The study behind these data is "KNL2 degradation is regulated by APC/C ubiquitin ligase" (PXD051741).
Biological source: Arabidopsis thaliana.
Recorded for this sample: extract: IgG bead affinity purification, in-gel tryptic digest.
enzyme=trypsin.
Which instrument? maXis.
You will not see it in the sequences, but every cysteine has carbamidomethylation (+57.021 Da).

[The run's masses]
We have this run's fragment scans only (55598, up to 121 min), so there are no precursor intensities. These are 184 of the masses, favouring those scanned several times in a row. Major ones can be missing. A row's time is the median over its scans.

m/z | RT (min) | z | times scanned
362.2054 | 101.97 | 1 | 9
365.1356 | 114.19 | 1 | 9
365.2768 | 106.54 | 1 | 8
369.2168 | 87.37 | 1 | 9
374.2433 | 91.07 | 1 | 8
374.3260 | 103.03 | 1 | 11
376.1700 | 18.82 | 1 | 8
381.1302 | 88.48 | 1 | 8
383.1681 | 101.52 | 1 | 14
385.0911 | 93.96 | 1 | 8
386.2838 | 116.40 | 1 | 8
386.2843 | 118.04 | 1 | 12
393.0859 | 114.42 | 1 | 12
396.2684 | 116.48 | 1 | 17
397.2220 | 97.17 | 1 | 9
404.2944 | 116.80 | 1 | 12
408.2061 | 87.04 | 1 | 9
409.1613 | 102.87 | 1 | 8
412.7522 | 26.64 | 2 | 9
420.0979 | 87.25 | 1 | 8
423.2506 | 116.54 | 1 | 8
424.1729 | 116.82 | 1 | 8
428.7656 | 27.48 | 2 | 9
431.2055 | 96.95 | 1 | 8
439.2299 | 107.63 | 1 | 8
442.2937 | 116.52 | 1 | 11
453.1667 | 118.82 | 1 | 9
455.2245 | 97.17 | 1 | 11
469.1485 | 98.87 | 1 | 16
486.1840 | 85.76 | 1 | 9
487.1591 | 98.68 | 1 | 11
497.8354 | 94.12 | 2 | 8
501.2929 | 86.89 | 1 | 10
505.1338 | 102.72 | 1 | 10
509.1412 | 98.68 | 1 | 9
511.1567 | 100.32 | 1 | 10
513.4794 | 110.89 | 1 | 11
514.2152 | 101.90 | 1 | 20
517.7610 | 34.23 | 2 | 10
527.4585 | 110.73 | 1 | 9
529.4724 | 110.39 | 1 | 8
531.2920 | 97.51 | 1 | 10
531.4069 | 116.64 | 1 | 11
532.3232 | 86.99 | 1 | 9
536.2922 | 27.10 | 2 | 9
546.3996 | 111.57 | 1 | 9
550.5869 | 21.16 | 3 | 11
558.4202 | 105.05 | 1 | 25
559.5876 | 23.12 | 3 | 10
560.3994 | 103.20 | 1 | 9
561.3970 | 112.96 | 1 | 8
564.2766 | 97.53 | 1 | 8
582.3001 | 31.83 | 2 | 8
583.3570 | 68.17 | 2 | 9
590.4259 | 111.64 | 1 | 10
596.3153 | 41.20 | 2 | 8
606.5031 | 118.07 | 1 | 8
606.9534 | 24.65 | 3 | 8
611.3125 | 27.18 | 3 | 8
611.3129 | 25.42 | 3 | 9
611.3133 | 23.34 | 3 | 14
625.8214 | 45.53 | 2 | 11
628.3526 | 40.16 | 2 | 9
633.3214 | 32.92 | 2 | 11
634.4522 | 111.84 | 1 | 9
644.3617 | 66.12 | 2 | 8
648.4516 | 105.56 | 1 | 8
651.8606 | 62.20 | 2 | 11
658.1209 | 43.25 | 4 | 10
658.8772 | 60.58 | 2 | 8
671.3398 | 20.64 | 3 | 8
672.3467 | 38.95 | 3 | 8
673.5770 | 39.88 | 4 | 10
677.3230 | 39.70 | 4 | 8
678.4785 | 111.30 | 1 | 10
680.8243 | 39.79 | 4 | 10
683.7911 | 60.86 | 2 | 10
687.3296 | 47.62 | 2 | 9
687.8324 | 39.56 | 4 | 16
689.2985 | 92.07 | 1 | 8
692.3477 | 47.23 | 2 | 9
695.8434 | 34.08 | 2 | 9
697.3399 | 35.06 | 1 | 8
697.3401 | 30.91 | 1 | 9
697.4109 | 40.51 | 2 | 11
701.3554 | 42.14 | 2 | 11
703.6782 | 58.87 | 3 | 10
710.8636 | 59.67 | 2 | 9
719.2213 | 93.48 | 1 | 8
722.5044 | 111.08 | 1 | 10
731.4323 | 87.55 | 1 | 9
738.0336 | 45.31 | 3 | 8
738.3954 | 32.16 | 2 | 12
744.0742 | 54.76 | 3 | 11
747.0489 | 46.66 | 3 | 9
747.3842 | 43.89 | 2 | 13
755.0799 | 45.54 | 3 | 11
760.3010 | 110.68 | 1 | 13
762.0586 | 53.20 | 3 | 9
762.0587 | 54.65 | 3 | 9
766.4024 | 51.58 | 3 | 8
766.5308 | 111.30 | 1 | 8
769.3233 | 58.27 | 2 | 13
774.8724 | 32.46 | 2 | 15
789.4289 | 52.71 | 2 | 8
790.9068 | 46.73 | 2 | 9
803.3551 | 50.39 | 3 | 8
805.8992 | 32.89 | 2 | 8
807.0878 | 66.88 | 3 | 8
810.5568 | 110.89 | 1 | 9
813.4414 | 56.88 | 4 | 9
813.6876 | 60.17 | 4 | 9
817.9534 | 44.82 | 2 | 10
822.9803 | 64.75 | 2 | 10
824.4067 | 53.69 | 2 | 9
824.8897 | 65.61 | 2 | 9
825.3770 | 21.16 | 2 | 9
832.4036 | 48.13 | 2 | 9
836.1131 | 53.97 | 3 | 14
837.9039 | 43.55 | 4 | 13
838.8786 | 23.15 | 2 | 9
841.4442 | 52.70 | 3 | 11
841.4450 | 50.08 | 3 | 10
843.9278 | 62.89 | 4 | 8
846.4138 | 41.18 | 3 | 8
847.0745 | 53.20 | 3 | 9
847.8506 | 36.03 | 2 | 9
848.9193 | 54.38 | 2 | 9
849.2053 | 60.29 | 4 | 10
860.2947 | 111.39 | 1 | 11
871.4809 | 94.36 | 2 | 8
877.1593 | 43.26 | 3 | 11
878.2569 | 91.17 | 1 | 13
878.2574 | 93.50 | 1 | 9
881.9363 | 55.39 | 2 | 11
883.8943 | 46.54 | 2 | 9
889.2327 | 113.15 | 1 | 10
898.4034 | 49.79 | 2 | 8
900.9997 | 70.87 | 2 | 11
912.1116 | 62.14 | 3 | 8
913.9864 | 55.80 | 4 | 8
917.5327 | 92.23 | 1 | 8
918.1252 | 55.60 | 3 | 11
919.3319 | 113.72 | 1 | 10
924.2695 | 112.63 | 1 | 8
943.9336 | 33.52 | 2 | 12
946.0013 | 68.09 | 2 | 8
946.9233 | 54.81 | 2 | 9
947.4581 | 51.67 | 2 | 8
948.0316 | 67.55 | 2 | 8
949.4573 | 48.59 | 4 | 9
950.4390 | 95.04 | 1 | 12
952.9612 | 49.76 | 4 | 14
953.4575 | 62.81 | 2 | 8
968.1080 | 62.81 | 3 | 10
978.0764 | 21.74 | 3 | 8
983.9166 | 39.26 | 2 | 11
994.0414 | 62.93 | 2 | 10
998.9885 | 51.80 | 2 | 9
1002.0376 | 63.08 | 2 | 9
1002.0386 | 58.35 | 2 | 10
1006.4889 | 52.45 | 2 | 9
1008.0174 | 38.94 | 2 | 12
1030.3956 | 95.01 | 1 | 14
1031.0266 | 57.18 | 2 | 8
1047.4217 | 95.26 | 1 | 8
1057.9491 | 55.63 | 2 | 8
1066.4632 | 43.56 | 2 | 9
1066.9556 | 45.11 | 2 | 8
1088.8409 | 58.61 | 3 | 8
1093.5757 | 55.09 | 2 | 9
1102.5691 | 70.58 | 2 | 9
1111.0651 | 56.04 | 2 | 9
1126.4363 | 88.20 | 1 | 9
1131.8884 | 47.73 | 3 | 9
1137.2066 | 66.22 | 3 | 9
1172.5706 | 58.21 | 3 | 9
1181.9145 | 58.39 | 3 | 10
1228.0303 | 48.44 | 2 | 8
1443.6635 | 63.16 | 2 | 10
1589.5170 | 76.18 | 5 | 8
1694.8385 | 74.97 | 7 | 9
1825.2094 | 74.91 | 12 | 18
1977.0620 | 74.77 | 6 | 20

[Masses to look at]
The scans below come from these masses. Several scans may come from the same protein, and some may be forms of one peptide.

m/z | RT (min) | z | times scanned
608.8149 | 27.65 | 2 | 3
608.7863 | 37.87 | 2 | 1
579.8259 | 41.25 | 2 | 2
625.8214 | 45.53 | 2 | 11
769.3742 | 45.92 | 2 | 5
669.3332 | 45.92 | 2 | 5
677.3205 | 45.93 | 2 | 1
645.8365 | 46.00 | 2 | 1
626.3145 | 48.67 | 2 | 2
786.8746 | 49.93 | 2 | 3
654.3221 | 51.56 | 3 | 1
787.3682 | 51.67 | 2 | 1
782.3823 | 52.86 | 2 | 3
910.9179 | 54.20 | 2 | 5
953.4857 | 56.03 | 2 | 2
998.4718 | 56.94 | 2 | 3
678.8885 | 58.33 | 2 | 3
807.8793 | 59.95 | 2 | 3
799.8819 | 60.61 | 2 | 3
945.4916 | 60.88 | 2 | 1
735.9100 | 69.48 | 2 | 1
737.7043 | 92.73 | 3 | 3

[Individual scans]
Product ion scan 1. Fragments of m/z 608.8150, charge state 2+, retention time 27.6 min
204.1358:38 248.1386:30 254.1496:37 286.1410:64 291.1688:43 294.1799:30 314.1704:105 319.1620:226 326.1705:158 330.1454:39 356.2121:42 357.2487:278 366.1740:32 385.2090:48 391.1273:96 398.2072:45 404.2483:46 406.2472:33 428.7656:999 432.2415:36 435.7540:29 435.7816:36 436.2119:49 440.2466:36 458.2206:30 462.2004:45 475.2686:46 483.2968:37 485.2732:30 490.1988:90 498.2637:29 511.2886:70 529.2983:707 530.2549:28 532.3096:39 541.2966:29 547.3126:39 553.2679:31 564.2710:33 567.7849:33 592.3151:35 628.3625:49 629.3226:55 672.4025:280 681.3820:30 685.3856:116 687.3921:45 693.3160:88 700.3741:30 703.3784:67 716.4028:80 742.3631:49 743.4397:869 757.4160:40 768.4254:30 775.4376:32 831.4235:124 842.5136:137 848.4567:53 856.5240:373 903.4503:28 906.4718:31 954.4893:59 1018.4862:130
Fragment matches:
- y2, 204.14
- int GVP, 254.15
- int VDA, 286.14
- b3, 314.17
- y3, 319.16
- int PID, 326.17
- b4, 385.21
- int DAM[Oxidation]G, 391.13
- y4, 432.24
- y5-H2O, 511.29
- y5, 529.30
- y6, 628.36
- y7, 685.39
- y8-CH4SO, 768.43
- y9, 903.45
- y10-CH4SO, 954.49
- y10, 1018.49
Best match: VVDAM[Oxidation]GVPIDGK (0.99)

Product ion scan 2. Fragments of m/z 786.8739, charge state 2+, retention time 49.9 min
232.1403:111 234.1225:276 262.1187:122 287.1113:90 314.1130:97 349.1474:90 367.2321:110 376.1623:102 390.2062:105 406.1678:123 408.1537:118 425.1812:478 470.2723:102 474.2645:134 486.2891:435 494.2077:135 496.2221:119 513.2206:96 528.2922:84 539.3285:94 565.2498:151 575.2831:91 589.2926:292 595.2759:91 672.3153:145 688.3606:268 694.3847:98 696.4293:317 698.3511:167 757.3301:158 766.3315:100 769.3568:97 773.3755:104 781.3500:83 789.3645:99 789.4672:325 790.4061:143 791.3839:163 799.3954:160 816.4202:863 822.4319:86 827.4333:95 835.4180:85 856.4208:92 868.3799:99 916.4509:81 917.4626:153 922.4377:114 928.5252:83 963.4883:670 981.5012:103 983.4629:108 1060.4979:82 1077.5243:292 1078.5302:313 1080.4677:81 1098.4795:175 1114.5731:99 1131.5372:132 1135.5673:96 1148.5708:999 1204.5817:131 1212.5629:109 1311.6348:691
Fragment matches:
- y2, 232.14
- a2, 234.12
- b2, 262.12
- int YAN, 349.15
- b3-NH3, 408.15
- b3, 425.18
- y4, 474.26
- b4, 496.22
- y5, 589.29
- y6, 688.36
- b6, 757.33
- y7-NH3, 799.40
- y7, 816.42
- y8, 963.49
- y9-NH3, 1060.50
- y9, 1077.52
- y9 isotope, 1078.53
- y10-NH3, 1131.54
- y10, 1148.57
- y11, 1311.63
Best match: NFYANFQVDEIGR (0.99)

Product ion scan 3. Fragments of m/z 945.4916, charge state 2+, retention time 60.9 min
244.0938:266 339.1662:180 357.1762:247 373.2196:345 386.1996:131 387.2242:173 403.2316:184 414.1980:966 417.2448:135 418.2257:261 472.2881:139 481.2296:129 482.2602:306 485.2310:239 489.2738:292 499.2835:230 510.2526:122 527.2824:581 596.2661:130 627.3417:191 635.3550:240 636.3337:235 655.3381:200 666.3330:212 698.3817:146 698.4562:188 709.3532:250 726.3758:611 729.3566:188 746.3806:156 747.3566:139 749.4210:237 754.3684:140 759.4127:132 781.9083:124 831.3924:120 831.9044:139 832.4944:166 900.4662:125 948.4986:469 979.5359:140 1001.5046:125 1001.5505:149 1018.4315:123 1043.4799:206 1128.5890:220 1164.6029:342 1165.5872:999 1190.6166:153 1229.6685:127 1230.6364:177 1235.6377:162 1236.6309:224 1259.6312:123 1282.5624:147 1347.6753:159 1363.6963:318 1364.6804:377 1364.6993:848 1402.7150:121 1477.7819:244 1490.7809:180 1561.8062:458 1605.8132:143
Fragment matches:
- int LNE-H2O, 339.17
- int LNE, 357.18
- a4, 386.20
- b4, 414.20
- y4, 417.24
- int NEIQ, 485.23
- a5, 499.28
- b5-NH3, 510.25
- b5, 527.28
- a6, 627.34
- y6, 635.36
- b6, 655.34
- a7, 698.38
- b7-NH3, 709.35
- b7, 726.38
- b10, 1043.48
- y11, 1164.60
- y12, 1235.64
- y12 isotope, 1236.63
- y13, 1363.70
- b13, 1402.72
- y15, 1605.81
Best match: GLNEIQAGEMVLFANGVK (0.99)

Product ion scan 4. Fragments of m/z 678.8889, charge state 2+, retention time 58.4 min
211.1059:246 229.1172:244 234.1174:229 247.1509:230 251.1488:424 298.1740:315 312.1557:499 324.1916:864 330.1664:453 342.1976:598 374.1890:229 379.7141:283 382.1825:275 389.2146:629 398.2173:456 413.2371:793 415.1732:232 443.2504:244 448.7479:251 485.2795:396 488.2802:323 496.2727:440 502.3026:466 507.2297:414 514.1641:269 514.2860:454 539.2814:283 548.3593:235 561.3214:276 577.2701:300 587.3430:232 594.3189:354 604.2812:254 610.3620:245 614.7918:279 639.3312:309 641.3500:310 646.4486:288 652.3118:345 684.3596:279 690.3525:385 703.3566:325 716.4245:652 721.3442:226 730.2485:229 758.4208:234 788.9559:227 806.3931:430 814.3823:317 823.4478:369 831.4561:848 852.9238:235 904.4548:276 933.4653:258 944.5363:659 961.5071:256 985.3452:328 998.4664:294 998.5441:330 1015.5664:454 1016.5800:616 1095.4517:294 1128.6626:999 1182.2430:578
Fragment matches:
- b2-H2O, 211.11
- b2, 229.12
- int IDT-H2O, 312.16
- b3-H2O, 324.19
- int IDT, 330.17
- b3, 342.20
- y3, 389.21
- b4, 413.24
- int IDTI, 443.25
- y4-NH3, 485.28
- y4, 502.30
- b6, 641.35
- y6, 716.42
- y7, 831.46
- y8, 944.54
- y9-NH3, 998.54
- y9, 1015.57
- y10, 1128.66
Best match: [Delta:H(2)C(2)]-TTIAIDTILNQK (0.85)

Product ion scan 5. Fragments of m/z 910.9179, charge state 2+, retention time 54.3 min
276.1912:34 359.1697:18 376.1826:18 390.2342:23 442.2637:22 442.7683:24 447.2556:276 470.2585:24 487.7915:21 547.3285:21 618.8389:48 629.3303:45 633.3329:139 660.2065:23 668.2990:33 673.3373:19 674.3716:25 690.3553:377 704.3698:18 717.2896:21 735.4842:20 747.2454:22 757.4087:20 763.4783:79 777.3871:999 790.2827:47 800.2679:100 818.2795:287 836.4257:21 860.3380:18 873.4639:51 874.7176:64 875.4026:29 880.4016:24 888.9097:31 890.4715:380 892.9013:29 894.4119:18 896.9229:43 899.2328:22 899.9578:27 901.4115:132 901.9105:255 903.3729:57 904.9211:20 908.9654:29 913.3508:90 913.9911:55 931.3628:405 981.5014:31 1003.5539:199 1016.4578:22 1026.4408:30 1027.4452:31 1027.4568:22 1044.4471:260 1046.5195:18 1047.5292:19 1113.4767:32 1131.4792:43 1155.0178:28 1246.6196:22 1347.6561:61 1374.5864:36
Fragment matches: none made
Best match: not identified

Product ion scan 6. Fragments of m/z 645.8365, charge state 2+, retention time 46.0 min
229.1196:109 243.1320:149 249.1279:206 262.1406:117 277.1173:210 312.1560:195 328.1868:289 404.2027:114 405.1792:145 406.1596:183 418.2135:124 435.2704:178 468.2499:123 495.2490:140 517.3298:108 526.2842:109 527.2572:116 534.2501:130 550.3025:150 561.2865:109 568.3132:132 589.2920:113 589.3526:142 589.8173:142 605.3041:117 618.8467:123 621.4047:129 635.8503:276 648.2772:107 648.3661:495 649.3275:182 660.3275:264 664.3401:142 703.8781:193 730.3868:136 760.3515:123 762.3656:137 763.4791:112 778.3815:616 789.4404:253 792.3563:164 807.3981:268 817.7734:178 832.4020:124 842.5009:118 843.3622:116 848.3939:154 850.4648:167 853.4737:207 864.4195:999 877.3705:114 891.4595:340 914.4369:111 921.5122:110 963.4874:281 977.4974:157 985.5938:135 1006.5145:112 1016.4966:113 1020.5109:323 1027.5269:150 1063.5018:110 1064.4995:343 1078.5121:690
Fragment matches:
- b3, 328.19
- y6 2+, 404.20
- y5, 660.33
- y6, 807.40
- y7, 864.42
- y8, 963.49
- y9, 1078.51
Best match: VLDVGFQDELR (0.99)

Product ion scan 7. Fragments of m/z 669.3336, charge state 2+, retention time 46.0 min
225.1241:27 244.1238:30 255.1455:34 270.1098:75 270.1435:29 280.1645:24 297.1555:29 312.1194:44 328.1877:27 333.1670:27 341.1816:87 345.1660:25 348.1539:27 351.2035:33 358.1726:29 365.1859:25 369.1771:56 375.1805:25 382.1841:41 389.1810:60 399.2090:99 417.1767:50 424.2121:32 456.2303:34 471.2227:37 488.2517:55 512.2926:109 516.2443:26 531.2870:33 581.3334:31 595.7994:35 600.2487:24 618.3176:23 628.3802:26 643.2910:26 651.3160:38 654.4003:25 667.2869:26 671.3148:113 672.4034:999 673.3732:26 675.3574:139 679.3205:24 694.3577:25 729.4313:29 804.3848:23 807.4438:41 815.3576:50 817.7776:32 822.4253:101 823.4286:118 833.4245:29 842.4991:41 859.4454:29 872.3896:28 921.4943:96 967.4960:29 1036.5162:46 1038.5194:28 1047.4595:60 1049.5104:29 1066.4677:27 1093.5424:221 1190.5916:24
Fragment matches:
- int PGD, 270.11
- int PGDV, 369.18
- y3-NH3, 382.18
- a4, 389.18
- y3, 399.21
- b4, 417.18
- a5, 488.25
- y4, 512.29
- b5, 516.24
- y10 2+, 595.80
- y5, 675.36
- y6, 822.43
- y7, 921.49
- y8, 1036.52
- y9, 1093.54
- y10, 1190.59
Best match: FPGDVFYLHSR (0.99)

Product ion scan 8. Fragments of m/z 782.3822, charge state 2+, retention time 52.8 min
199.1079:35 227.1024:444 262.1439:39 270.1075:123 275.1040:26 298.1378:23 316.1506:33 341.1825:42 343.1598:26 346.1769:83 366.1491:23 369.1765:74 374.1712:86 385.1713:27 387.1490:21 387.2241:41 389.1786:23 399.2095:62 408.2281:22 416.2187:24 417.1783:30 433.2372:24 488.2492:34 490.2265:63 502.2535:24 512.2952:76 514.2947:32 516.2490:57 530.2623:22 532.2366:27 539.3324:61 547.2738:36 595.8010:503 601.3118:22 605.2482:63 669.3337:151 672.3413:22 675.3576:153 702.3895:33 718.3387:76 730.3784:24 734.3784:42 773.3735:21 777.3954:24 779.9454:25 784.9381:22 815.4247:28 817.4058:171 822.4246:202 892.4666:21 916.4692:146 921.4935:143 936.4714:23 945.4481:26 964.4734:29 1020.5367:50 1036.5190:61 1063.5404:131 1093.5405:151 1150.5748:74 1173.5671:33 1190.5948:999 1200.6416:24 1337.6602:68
Compared with scan 7, the neutral mass is about 226.10 Da heavier. The peaks in common include scan 7's y4, y5, y6, y7, y8, y9, y10 and y10 2+.
Fragment matches:
- a2, 199.11
- b2, 227.10
- int PGD, 270.11
- a3, 346.18
- int PGDV, 369.18
- b3, 374.17
- y3, 399.21
- int FPGD, 417.18
- y4, 512.30
- y9 2+, 547.27
- y10 2+, 595.80
- y11 2+, 669.33
- y5, 675.36
- p-H2O 2+, 773.37
- y6, 822.42
- y7, 921.49
- y8, 1036.52
- y9, 1093.54
- y10-NH3, 1173.57
- y10, 1190.59
- y11, 1337.66
Best match: [Delta:H(2)C(2)]-EAFPGDVFYLHSR (0.85)

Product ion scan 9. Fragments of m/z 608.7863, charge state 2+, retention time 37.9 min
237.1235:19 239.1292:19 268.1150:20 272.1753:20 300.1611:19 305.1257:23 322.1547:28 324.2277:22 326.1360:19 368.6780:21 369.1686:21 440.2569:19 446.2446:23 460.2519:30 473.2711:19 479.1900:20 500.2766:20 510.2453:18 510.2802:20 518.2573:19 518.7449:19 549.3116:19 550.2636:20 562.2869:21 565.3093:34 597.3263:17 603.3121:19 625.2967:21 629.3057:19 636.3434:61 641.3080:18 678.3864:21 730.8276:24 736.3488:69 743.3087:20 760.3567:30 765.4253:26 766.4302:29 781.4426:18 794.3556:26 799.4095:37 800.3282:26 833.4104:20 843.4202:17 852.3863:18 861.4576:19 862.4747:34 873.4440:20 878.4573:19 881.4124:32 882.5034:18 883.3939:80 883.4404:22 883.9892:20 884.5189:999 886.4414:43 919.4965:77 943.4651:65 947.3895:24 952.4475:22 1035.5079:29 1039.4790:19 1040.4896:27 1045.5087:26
Fragment matches:
- y2-NH3, 305.13
- y2, 322.15
- y4-CH4SO, 550.26
- b6, 603.31
- y5, 743.31
- y6, 800.33
- y7-CH4SO, 883.39
- y7, 947.39
- y9-CH4SO, 1039.48
Best match: IGVFGEYEM[Oxidation]R (0.90)

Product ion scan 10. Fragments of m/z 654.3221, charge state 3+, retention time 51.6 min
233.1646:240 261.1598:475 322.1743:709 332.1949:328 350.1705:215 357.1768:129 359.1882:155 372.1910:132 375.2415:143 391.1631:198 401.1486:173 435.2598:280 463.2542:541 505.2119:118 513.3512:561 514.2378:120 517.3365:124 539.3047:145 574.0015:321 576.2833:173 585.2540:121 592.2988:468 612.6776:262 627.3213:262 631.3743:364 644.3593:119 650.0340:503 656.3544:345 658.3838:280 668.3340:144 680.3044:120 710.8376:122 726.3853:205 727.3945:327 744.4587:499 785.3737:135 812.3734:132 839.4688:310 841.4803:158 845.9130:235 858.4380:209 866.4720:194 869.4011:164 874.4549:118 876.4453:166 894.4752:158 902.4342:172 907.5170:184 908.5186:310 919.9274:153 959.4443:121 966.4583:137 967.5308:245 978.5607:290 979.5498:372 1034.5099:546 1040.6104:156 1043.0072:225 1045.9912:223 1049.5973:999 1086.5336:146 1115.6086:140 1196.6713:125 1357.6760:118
Fragment matches:
- b5, 505.21
- y4, 514.24
- y5, 627.32
- y6, 726.39
- y7, 839.47
- y15 2+, 858.44
- y8, 967.53
- y11, 1357.68
Best match: NMSTAVENFQLVLDSHR (0.90)

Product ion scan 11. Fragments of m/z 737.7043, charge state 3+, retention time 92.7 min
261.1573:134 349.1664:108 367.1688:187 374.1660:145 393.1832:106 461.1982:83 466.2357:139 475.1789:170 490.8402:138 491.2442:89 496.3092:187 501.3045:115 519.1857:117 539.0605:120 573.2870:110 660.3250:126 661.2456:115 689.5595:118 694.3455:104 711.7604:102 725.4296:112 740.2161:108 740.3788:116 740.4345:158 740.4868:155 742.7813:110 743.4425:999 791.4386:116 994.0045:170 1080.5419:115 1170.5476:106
Fragment matches: none made
Best match: no reliable match

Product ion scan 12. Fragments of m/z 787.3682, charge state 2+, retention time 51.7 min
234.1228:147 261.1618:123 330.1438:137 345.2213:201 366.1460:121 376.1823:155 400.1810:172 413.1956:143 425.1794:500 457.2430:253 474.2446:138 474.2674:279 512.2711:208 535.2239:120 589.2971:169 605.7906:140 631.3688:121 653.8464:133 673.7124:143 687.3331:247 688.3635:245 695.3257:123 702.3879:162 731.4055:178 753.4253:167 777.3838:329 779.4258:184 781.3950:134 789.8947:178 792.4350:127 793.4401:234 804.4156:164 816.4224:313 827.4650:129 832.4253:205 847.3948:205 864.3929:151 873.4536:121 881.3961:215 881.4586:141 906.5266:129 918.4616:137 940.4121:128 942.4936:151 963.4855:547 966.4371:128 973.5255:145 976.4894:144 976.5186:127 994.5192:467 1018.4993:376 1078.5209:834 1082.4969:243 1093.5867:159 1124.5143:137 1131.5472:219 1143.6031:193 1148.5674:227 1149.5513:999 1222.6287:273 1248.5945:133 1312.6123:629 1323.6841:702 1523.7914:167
Compared with scan 2, this peptide measures about 0.99 Da heavier. Recurring here: scan 2's b3, y4, y5, y6, y7 and y8. Shifted by that mass: scan 2's y9 to 1078.52, y10 to 1149.55, y11 to 1312.61.
Fragment matches:
- a2, 234.12
- y3, 345.22
- b3, 425.18
- y4-NH3, 457.24
- y4, 474.27
- y5, 589.30
- y6, 688.36
- y7, 816.42
- y8, 963.49
- y9, 1078.52
- y10-H2O, 1131.55
- y10, 1149.55
- y11, 1312.61
Best match: NFYAN[Deamidated]FQVDEIGR (0.99)

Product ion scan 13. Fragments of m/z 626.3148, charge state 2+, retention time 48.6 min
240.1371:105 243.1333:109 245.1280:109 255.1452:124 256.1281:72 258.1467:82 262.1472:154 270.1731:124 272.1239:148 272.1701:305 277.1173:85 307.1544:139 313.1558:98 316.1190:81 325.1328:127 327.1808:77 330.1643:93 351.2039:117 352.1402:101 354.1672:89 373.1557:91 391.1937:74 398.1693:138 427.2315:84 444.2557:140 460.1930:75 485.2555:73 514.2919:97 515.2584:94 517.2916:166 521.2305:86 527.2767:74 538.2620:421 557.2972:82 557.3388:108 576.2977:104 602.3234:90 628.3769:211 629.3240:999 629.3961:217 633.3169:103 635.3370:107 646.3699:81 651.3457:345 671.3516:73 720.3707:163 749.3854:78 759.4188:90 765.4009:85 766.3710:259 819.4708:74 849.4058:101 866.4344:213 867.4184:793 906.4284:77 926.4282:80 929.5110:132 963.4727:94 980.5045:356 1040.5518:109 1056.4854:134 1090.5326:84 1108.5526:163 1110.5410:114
Fragment matches:
- y2, 262.15
- b3, 272.12
- int LTN[Deamidated], 330.16
- y3, 391.19
- y4-NH3, 521.23
- y4, 538.26
- y5, 651.35
- y6, 766.37
- y7-H2O, 849.41
- y7, 867.42
- y8-NH3, 963.47
- y8, 980.50
Best match: AAELTN[Deamidated]LFESR (0.99)

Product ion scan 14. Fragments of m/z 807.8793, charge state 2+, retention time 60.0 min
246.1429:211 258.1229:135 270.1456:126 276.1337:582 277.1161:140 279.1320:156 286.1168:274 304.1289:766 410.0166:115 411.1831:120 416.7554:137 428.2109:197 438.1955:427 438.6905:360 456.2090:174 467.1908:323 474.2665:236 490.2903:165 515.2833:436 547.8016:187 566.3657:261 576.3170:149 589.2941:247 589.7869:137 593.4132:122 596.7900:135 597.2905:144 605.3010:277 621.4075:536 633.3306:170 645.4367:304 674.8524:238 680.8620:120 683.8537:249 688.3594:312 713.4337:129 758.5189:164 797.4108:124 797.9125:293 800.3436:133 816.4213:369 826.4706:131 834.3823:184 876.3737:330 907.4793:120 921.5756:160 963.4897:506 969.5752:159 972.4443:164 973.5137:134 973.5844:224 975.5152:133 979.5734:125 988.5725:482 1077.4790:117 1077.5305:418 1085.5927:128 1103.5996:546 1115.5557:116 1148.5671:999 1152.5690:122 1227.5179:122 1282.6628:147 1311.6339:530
Relative to scan 2, this peptide measures about 42.01 Da heavier. Shared peaks include scan 2's y4, y5, y6, y7, y8, y9, y10 and y11. Moved by the same mass: that scan's b2 to 304.13, b3 to 467.19.
Fragment matches:
- a2, 276.13
- b2-H2O, 286.12
- b2, 304.13
- b3, 467.19
- y4, 474.27
- y5, 589.29
- y6, 688.36
- y7, 816.42
- y8, 963.49
- y9, 1077.53
- y10, 1148.57
- y11, 1311.63
Best match: [Acetyl]-NFYANFQVDEIGR (0.85)

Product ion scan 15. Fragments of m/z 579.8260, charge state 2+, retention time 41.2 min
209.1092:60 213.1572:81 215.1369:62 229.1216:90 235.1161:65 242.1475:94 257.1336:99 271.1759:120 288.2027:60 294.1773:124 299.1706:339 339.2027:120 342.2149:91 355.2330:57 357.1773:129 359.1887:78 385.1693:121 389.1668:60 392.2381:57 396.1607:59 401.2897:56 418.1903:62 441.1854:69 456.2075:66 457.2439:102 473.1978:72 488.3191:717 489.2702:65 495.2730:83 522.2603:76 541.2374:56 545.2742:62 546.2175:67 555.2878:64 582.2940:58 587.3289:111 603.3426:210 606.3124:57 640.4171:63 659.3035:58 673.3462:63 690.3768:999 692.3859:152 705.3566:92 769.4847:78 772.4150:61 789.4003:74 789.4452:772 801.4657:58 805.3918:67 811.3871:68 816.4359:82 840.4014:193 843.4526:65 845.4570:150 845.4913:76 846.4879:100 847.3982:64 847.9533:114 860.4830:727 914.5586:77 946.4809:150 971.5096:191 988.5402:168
Fragment matches:
- int LQ, 242.15
- a3, 271.18
- y2, 288.20
- b3, 299.17
- int VSDS, 389.17
- y3, 401.29
- y4, 488.32
- y5, 603.34
- y6-NH3, 673.35
- y6, 690.38
- y7-NH3, 772.42
- y7, 789.45
- y8-NH3, 843.45
- y8, 860.48
- y9-NH3, 971.51
- y9, 988.54
Best match: GLQAVSDSLLR (0.99)

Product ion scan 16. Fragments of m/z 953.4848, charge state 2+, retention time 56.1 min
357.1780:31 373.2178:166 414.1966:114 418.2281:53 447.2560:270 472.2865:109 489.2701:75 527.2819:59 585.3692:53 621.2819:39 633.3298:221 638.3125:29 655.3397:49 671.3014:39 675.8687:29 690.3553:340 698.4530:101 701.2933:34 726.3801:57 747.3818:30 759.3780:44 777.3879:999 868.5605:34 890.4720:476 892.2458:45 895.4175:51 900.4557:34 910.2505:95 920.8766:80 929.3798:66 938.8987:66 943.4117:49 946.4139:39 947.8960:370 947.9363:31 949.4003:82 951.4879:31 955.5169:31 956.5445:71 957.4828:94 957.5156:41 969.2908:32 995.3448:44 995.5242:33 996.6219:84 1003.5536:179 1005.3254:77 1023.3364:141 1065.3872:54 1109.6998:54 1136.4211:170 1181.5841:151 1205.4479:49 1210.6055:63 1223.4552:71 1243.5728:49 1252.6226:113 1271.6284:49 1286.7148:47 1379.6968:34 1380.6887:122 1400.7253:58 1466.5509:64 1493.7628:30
Fragment matches:
- b4, 414.20
- b5, 527.28
- b6-NH3, 638.31
- b6, 655.34
- y13 2+, 690.36
- b7, 726.38
- b9-NH3, 895.42
- b12, 1271.63
- y13, 1379.70
Best match: GLNEIQAGEM[Oxidation]VLFANGVK (0.30)

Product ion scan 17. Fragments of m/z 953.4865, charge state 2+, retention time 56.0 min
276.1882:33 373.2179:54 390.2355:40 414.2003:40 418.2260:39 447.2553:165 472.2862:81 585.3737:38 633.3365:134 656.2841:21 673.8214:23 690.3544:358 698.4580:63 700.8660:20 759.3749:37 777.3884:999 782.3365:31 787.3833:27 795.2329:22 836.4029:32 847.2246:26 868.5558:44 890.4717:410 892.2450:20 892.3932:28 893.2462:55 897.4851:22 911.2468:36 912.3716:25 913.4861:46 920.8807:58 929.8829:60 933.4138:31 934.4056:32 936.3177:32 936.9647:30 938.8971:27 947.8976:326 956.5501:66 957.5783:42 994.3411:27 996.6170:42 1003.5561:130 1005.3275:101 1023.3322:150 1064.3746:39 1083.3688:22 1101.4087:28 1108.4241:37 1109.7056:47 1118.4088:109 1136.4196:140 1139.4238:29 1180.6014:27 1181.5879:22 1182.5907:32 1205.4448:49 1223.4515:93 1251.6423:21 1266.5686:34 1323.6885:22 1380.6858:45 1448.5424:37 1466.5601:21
Fragment matches:
- b4, 414.20
- y13 2+, 690.35
- y11, 1180.60
- y12, 1251.64
Best match: GLNEIQAGEM[Oxidation]VLFANGVK (0.40)

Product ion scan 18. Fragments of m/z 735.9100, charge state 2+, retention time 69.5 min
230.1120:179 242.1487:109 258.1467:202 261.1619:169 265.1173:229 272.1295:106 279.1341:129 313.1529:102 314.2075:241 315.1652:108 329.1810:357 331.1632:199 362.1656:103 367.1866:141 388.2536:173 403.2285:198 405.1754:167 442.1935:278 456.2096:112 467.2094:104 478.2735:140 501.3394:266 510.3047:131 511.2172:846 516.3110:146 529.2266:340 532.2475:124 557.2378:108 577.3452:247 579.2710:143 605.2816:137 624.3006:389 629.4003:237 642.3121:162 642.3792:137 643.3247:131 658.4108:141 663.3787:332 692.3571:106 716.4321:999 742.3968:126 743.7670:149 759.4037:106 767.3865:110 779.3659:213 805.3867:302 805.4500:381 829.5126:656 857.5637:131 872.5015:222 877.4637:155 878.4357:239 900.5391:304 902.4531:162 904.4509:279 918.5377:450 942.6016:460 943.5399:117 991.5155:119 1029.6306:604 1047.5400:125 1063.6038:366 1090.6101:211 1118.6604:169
Fragment matches:
- y2-NH3, 258.15
- int TTQ-H2O, 313.15
- int SLL, 314.21
- int QSL, 329.18
- int TTQ, 331.16
- y3, 388.25
- b4, 442.19
- y4, 501.34
- b5-H2O, 511.22
- b5, 529.23
- b6-H2O, 624.30
- y5, 629.40
- b6, 642.31
- y6, 716.43
- y7, 829.51
- y8, 942.60
- y9, 1029.63
Best match: [Gln->pyro-Glu]-QTTQSLLSQLLQK (0.99)

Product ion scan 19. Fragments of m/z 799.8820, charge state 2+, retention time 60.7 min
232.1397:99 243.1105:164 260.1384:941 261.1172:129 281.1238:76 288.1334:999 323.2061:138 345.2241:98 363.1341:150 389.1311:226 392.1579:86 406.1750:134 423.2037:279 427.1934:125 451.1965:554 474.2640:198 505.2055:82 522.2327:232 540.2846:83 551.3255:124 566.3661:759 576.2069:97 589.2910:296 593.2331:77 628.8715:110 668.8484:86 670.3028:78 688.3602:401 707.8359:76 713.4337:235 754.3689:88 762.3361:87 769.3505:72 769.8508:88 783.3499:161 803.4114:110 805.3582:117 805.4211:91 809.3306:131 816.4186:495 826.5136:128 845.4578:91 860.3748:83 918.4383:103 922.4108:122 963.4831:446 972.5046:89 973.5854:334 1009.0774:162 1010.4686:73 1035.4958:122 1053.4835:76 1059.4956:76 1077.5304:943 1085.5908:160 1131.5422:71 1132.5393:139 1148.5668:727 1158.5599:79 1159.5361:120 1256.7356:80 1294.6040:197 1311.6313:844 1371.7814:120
Compared with scan 2, this peptide measures about 26.02 Da heavier. Recurring here: scan 2's y4, y5, y6, y7, y8, y9, y10 and y11. Shifted by that mass: scan 2's b2 to 288.13, b3 to 451.20, b4 to 522.23, b6 to 783.35.
Fragment matches:
- y2, 232.14
- a2, 260.14
- b2, 288.13
- y3, 345.22
- a3, 423.20
- b3, 451.20
- y4, 474.26
- b4-NH3, 505.21
- b4, 522.23
- y5, 589.29
- y6, 688.36
- b6, 783.35
- y7, 816.42
- y8, 963.48
- b8, 1010.47
- y9, 1077.53
- y10-NH3, 1131.54
- y10, 1148.57
- y11-NH3, 1294.60
- y11, 1311.63
Best match: [Delta:H(2)C(2)]-NFYANFQVDEIGR (0.85)

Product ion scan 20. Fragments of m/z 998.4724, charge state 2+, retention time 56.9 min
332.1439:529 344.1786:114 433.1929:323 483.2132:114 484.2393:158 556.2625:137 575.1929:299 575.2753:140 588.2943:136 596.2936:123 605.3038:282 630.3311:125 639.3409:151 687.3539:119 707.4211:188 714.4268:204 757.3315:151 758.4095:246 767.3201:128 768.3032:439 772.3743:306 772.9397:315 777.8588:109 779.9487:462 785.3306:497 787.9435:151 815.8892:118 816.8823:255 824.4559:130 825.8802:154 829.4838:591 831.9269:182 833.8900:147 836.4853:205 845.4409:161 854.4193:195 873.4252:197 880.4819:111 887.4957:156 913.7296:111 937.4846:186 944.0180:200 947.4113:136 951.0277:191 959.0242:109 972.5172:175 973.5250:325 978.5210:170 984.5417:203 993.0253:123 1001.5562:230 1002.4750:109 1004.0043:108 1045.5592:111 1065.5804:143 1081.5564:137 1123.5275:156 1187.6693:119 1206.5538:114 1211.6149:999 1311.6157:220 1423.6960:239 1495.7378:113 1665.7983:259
Fragment matches:
- y3, 332.14
- int EIT, 344.18
- y4, 433.19
- b5, 575.19
- a7, 757.33
- b7-H2O, 767.32
- b7-NH3, 768.30
- y7, 772.37
- b7, 785.33
- y8, 873.43
- b10, 1123.53
- b11-H2O, 1206.55
- y11, 1211.61
Best match: EEDNSPIPLQTPEITPES (0.90)

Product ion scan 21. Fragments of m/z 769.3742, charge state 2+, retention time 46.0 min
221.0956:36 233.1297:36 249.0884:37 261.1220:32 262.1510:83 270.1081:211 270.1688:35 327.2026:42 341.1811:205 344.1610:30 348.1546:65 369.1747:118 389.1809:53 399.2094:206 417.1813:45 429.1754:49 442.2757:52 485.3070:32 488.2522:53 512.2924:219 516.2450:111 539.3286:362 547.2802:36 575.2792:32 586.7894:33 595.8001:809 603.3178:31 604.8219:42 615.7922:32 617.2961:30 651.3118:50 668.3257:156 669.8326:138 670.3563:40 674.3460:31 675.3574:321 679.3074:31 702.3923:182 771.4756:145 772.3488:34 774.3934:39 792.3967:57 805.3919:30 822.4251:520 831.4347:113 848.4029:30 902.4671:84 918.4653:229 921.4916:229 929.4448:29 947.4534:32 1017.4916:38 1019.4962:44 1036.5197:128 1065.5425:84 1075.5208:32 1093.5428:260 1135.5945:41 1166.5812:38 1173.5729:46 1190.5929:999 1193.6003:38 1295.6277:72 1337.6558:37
Compared with scan 8, this peptide measures about 26.02 Da lighter. The peaks in common include that scan's y5, y6, y7, y8, y9, y10, y10 2+ and y11. Shifted by that mass: scan 8's b3 to 348.15.
Fragment matches:
- y2, 262.15
- int PGD, 270.11
- b3, 348.15
- int PGDV, 369.17
- y3, 399.21
- y4, 512.29
- int PGDVF, 516.25
- y10-H2O 2+, 586.79
- y10 2+, 595.80
- y5, 675.36
- int PGDVFY, 679.31
- y6-NH3, 805.39
- y6, 822.43
- y7, 921.49
- y8-NH3, 1019.50
- y8, 1036.52
- y9-H2O, 1075.52
- y9, 1093.54
- y10-NH3, 1173.57
- y10, 1190.59
- y11, 1337.66
Best match: EAFPGDVFYLHSR (0.99)

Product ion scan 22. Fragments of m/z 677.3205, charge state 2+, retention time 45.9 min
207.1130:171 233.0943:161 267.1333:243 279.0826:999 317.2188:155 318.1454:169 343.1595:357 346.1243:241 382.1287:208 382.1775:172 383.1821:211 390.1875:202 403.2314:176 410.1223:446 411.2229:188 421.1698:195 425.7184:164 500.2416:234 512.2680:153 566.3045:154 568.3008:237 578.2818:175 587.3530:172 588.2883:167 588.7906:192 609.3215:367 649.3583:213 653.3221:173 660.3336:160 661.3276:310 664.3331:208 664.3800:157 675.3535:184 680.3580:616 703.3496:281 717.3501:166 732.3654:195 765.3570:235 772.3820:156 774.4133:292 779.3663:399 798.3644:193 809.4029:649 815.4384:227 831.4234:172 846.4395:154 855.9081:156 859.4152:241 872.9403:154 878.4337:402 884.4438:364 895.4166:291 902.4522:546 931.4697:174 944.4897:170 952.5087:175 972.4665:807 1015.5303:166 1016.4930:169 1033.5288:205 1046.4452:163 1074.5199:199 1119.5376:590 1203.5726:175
Fragment matches:
- a2, 207.11
- y3, 317.22
- b3, 382.18
- int AYEG, 421.17
- y5, 609.32
- y6, 680.36
- y7, 809.40
- y8, 972.47
- y9, 1119.54
Best match: AYFYEAYEGLK (0.99)

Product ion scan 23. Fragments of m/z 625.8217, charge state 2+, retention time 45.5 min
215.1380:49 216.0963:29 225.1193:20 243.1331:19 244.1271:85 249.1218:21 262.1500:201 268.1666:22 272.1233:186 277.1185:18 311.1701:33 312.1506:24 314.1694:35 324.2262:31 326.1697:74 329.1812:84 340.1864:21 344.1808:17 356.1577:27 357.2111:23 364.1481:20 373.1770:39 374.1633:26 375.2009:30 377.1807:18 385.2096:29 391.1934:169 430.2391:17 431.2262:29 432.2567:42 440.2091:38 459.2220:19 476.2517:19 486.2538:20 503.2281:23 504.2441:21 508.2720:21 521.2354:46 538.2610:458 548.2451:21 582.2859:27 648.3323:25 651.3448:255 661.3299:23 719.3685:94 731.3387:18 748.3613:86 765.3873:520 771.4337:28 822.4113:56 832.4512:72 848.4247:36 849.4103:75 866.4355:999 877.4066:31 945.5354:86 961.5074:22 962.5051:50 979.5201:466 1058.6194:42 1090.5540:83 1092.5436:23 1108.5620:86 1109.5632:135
Relative to scan 13, the neutral mass is about 0.99 Da lighter. The peaks in common include that scan's b3, y2, y3, y4 and y5. Shifted by that mass: that scan's y6 to 765.39, y7 to 866.44, y8 to 979.52.
Fragment matches:
- int LT, 215.14
- int TN, 216.10
- int EL, 243.13
- a3, 244.13
- int FE-CO, 249.12
- y2, 262.15
- b3, 272.12
- int FE, 277.12
- int LTN-H2O, 311.17
- int AEL, 314.17
- int ELT-H2O, 326.17
- int LTN, 329.18
- int ELT, 344.18
- a4, 357.21
- int FES, 364.15
- y3-NH3, 374.16
- int NLF, 375.20
- b4, 385.21
- y3, 391.19
- int TNLF, 476.25
- b5, 486.25
- int NLFE, 504.24
- y4-NH3, 521.24
- y4, 538.26
- b6-H2O, 582.29
- y5, 651.34
- y6-NH3, 748.36
- y6, 765.39
- y7-H2O, 848.42
- y7-NH3, 849.41
- y7, 866.44
- y8-H2O, 961.51
- y8, 979.52
- y9-H2O, 1090.55
- y9, 1108.56
Best match: AAELTNLFESR (0.99)

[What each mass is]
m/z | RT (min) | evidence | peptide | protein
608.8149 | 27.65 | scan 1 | VVDAM[Oxidation]GVPIDGK | ATPA
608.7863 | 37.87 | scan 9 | IGVFGEYEM[Oxidation]R | COG8
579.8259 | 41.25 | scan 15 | GLQAVSDSLLR | COG8
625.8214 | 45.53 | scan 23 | AAELTNLFESR | ATPA
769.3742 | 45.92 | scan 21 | EAFPGDVFYLHSR | ATPA
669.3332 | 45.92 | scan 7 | FPGDVFYLHSR | ATPA
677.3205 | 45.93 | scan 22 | AYFYEAYEGLK | RH36
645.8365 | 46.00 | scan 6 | VLDVGFQDELR | RH36
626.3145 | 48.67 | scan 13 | AAELTN[Deamidated]LFESR | ATPA
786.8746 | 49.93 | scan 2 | NFYANFQVDEIGR | ATPA
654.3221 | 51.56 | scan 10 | NMSTAVENFQLVLDSHR | COG8
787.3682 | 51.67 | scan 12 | NFYAN[Deamidated]FQVDEIGR | ATPA
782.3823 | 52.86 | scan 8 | [Delta:H(2)C(2)]-EAFPGDVFYLHSR | ATPA
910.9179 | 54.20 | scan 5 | unassigned | -
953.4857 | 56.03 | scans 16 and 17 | GLNEIQAGEM[Oxidation]VLFANGVK (only a guess) | ATPA, if the peptide is right
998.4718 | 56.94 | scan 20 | EEDNSPIPLQTPEITPES | COG8
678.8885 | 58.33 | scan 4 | [Delta:H(2)C(2)]-TTIAIDTILNQK | ATPA
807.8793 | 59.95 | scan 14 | [Acetyl]-NFYANFQVDEIGR | ATPA
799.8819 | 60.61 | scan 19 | [Delta:H(2)C(2)]-NFYANFQVDEIGR | ATPA
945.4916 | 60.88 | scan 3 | GLNEIQAGEMVLFANGVK | ATPA
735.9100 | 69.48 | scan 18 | [Gln->pyro-Glu]-QTTQSLLSQLLQK | COG8
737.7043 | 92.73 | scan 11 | unassigned | -

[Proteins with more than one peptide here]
- Scans 1, 2, 3, 4, 7, 8, 12, 13, 14, 19, 21 and 23: 7 peptides of ATP synthase subunit alpha, mitochondrial (ATPA, P92549). These scans cover residues 7-17, 20-32, 45-62, 109-120, 178-189 and 295-307 of its 507 residues. Scans 16 and 17 may belong here too.
- Scans 6 and 22: 2 peptides of DEAD-box ATP-dependent RNA helicase 36 (RH36, Q9SA27). These scans cover residues 215-225 and 259-269 of its 491 residues.
- Scans 9, 10, 15, 18 and 20: 5 peptides of Conserved oligomeric Golgi complex subunit 8 (COG8, Q84K25). These scans cover residues 182-194, 214-223, 356-372, 439-449 and 552-569 of its 569 residues.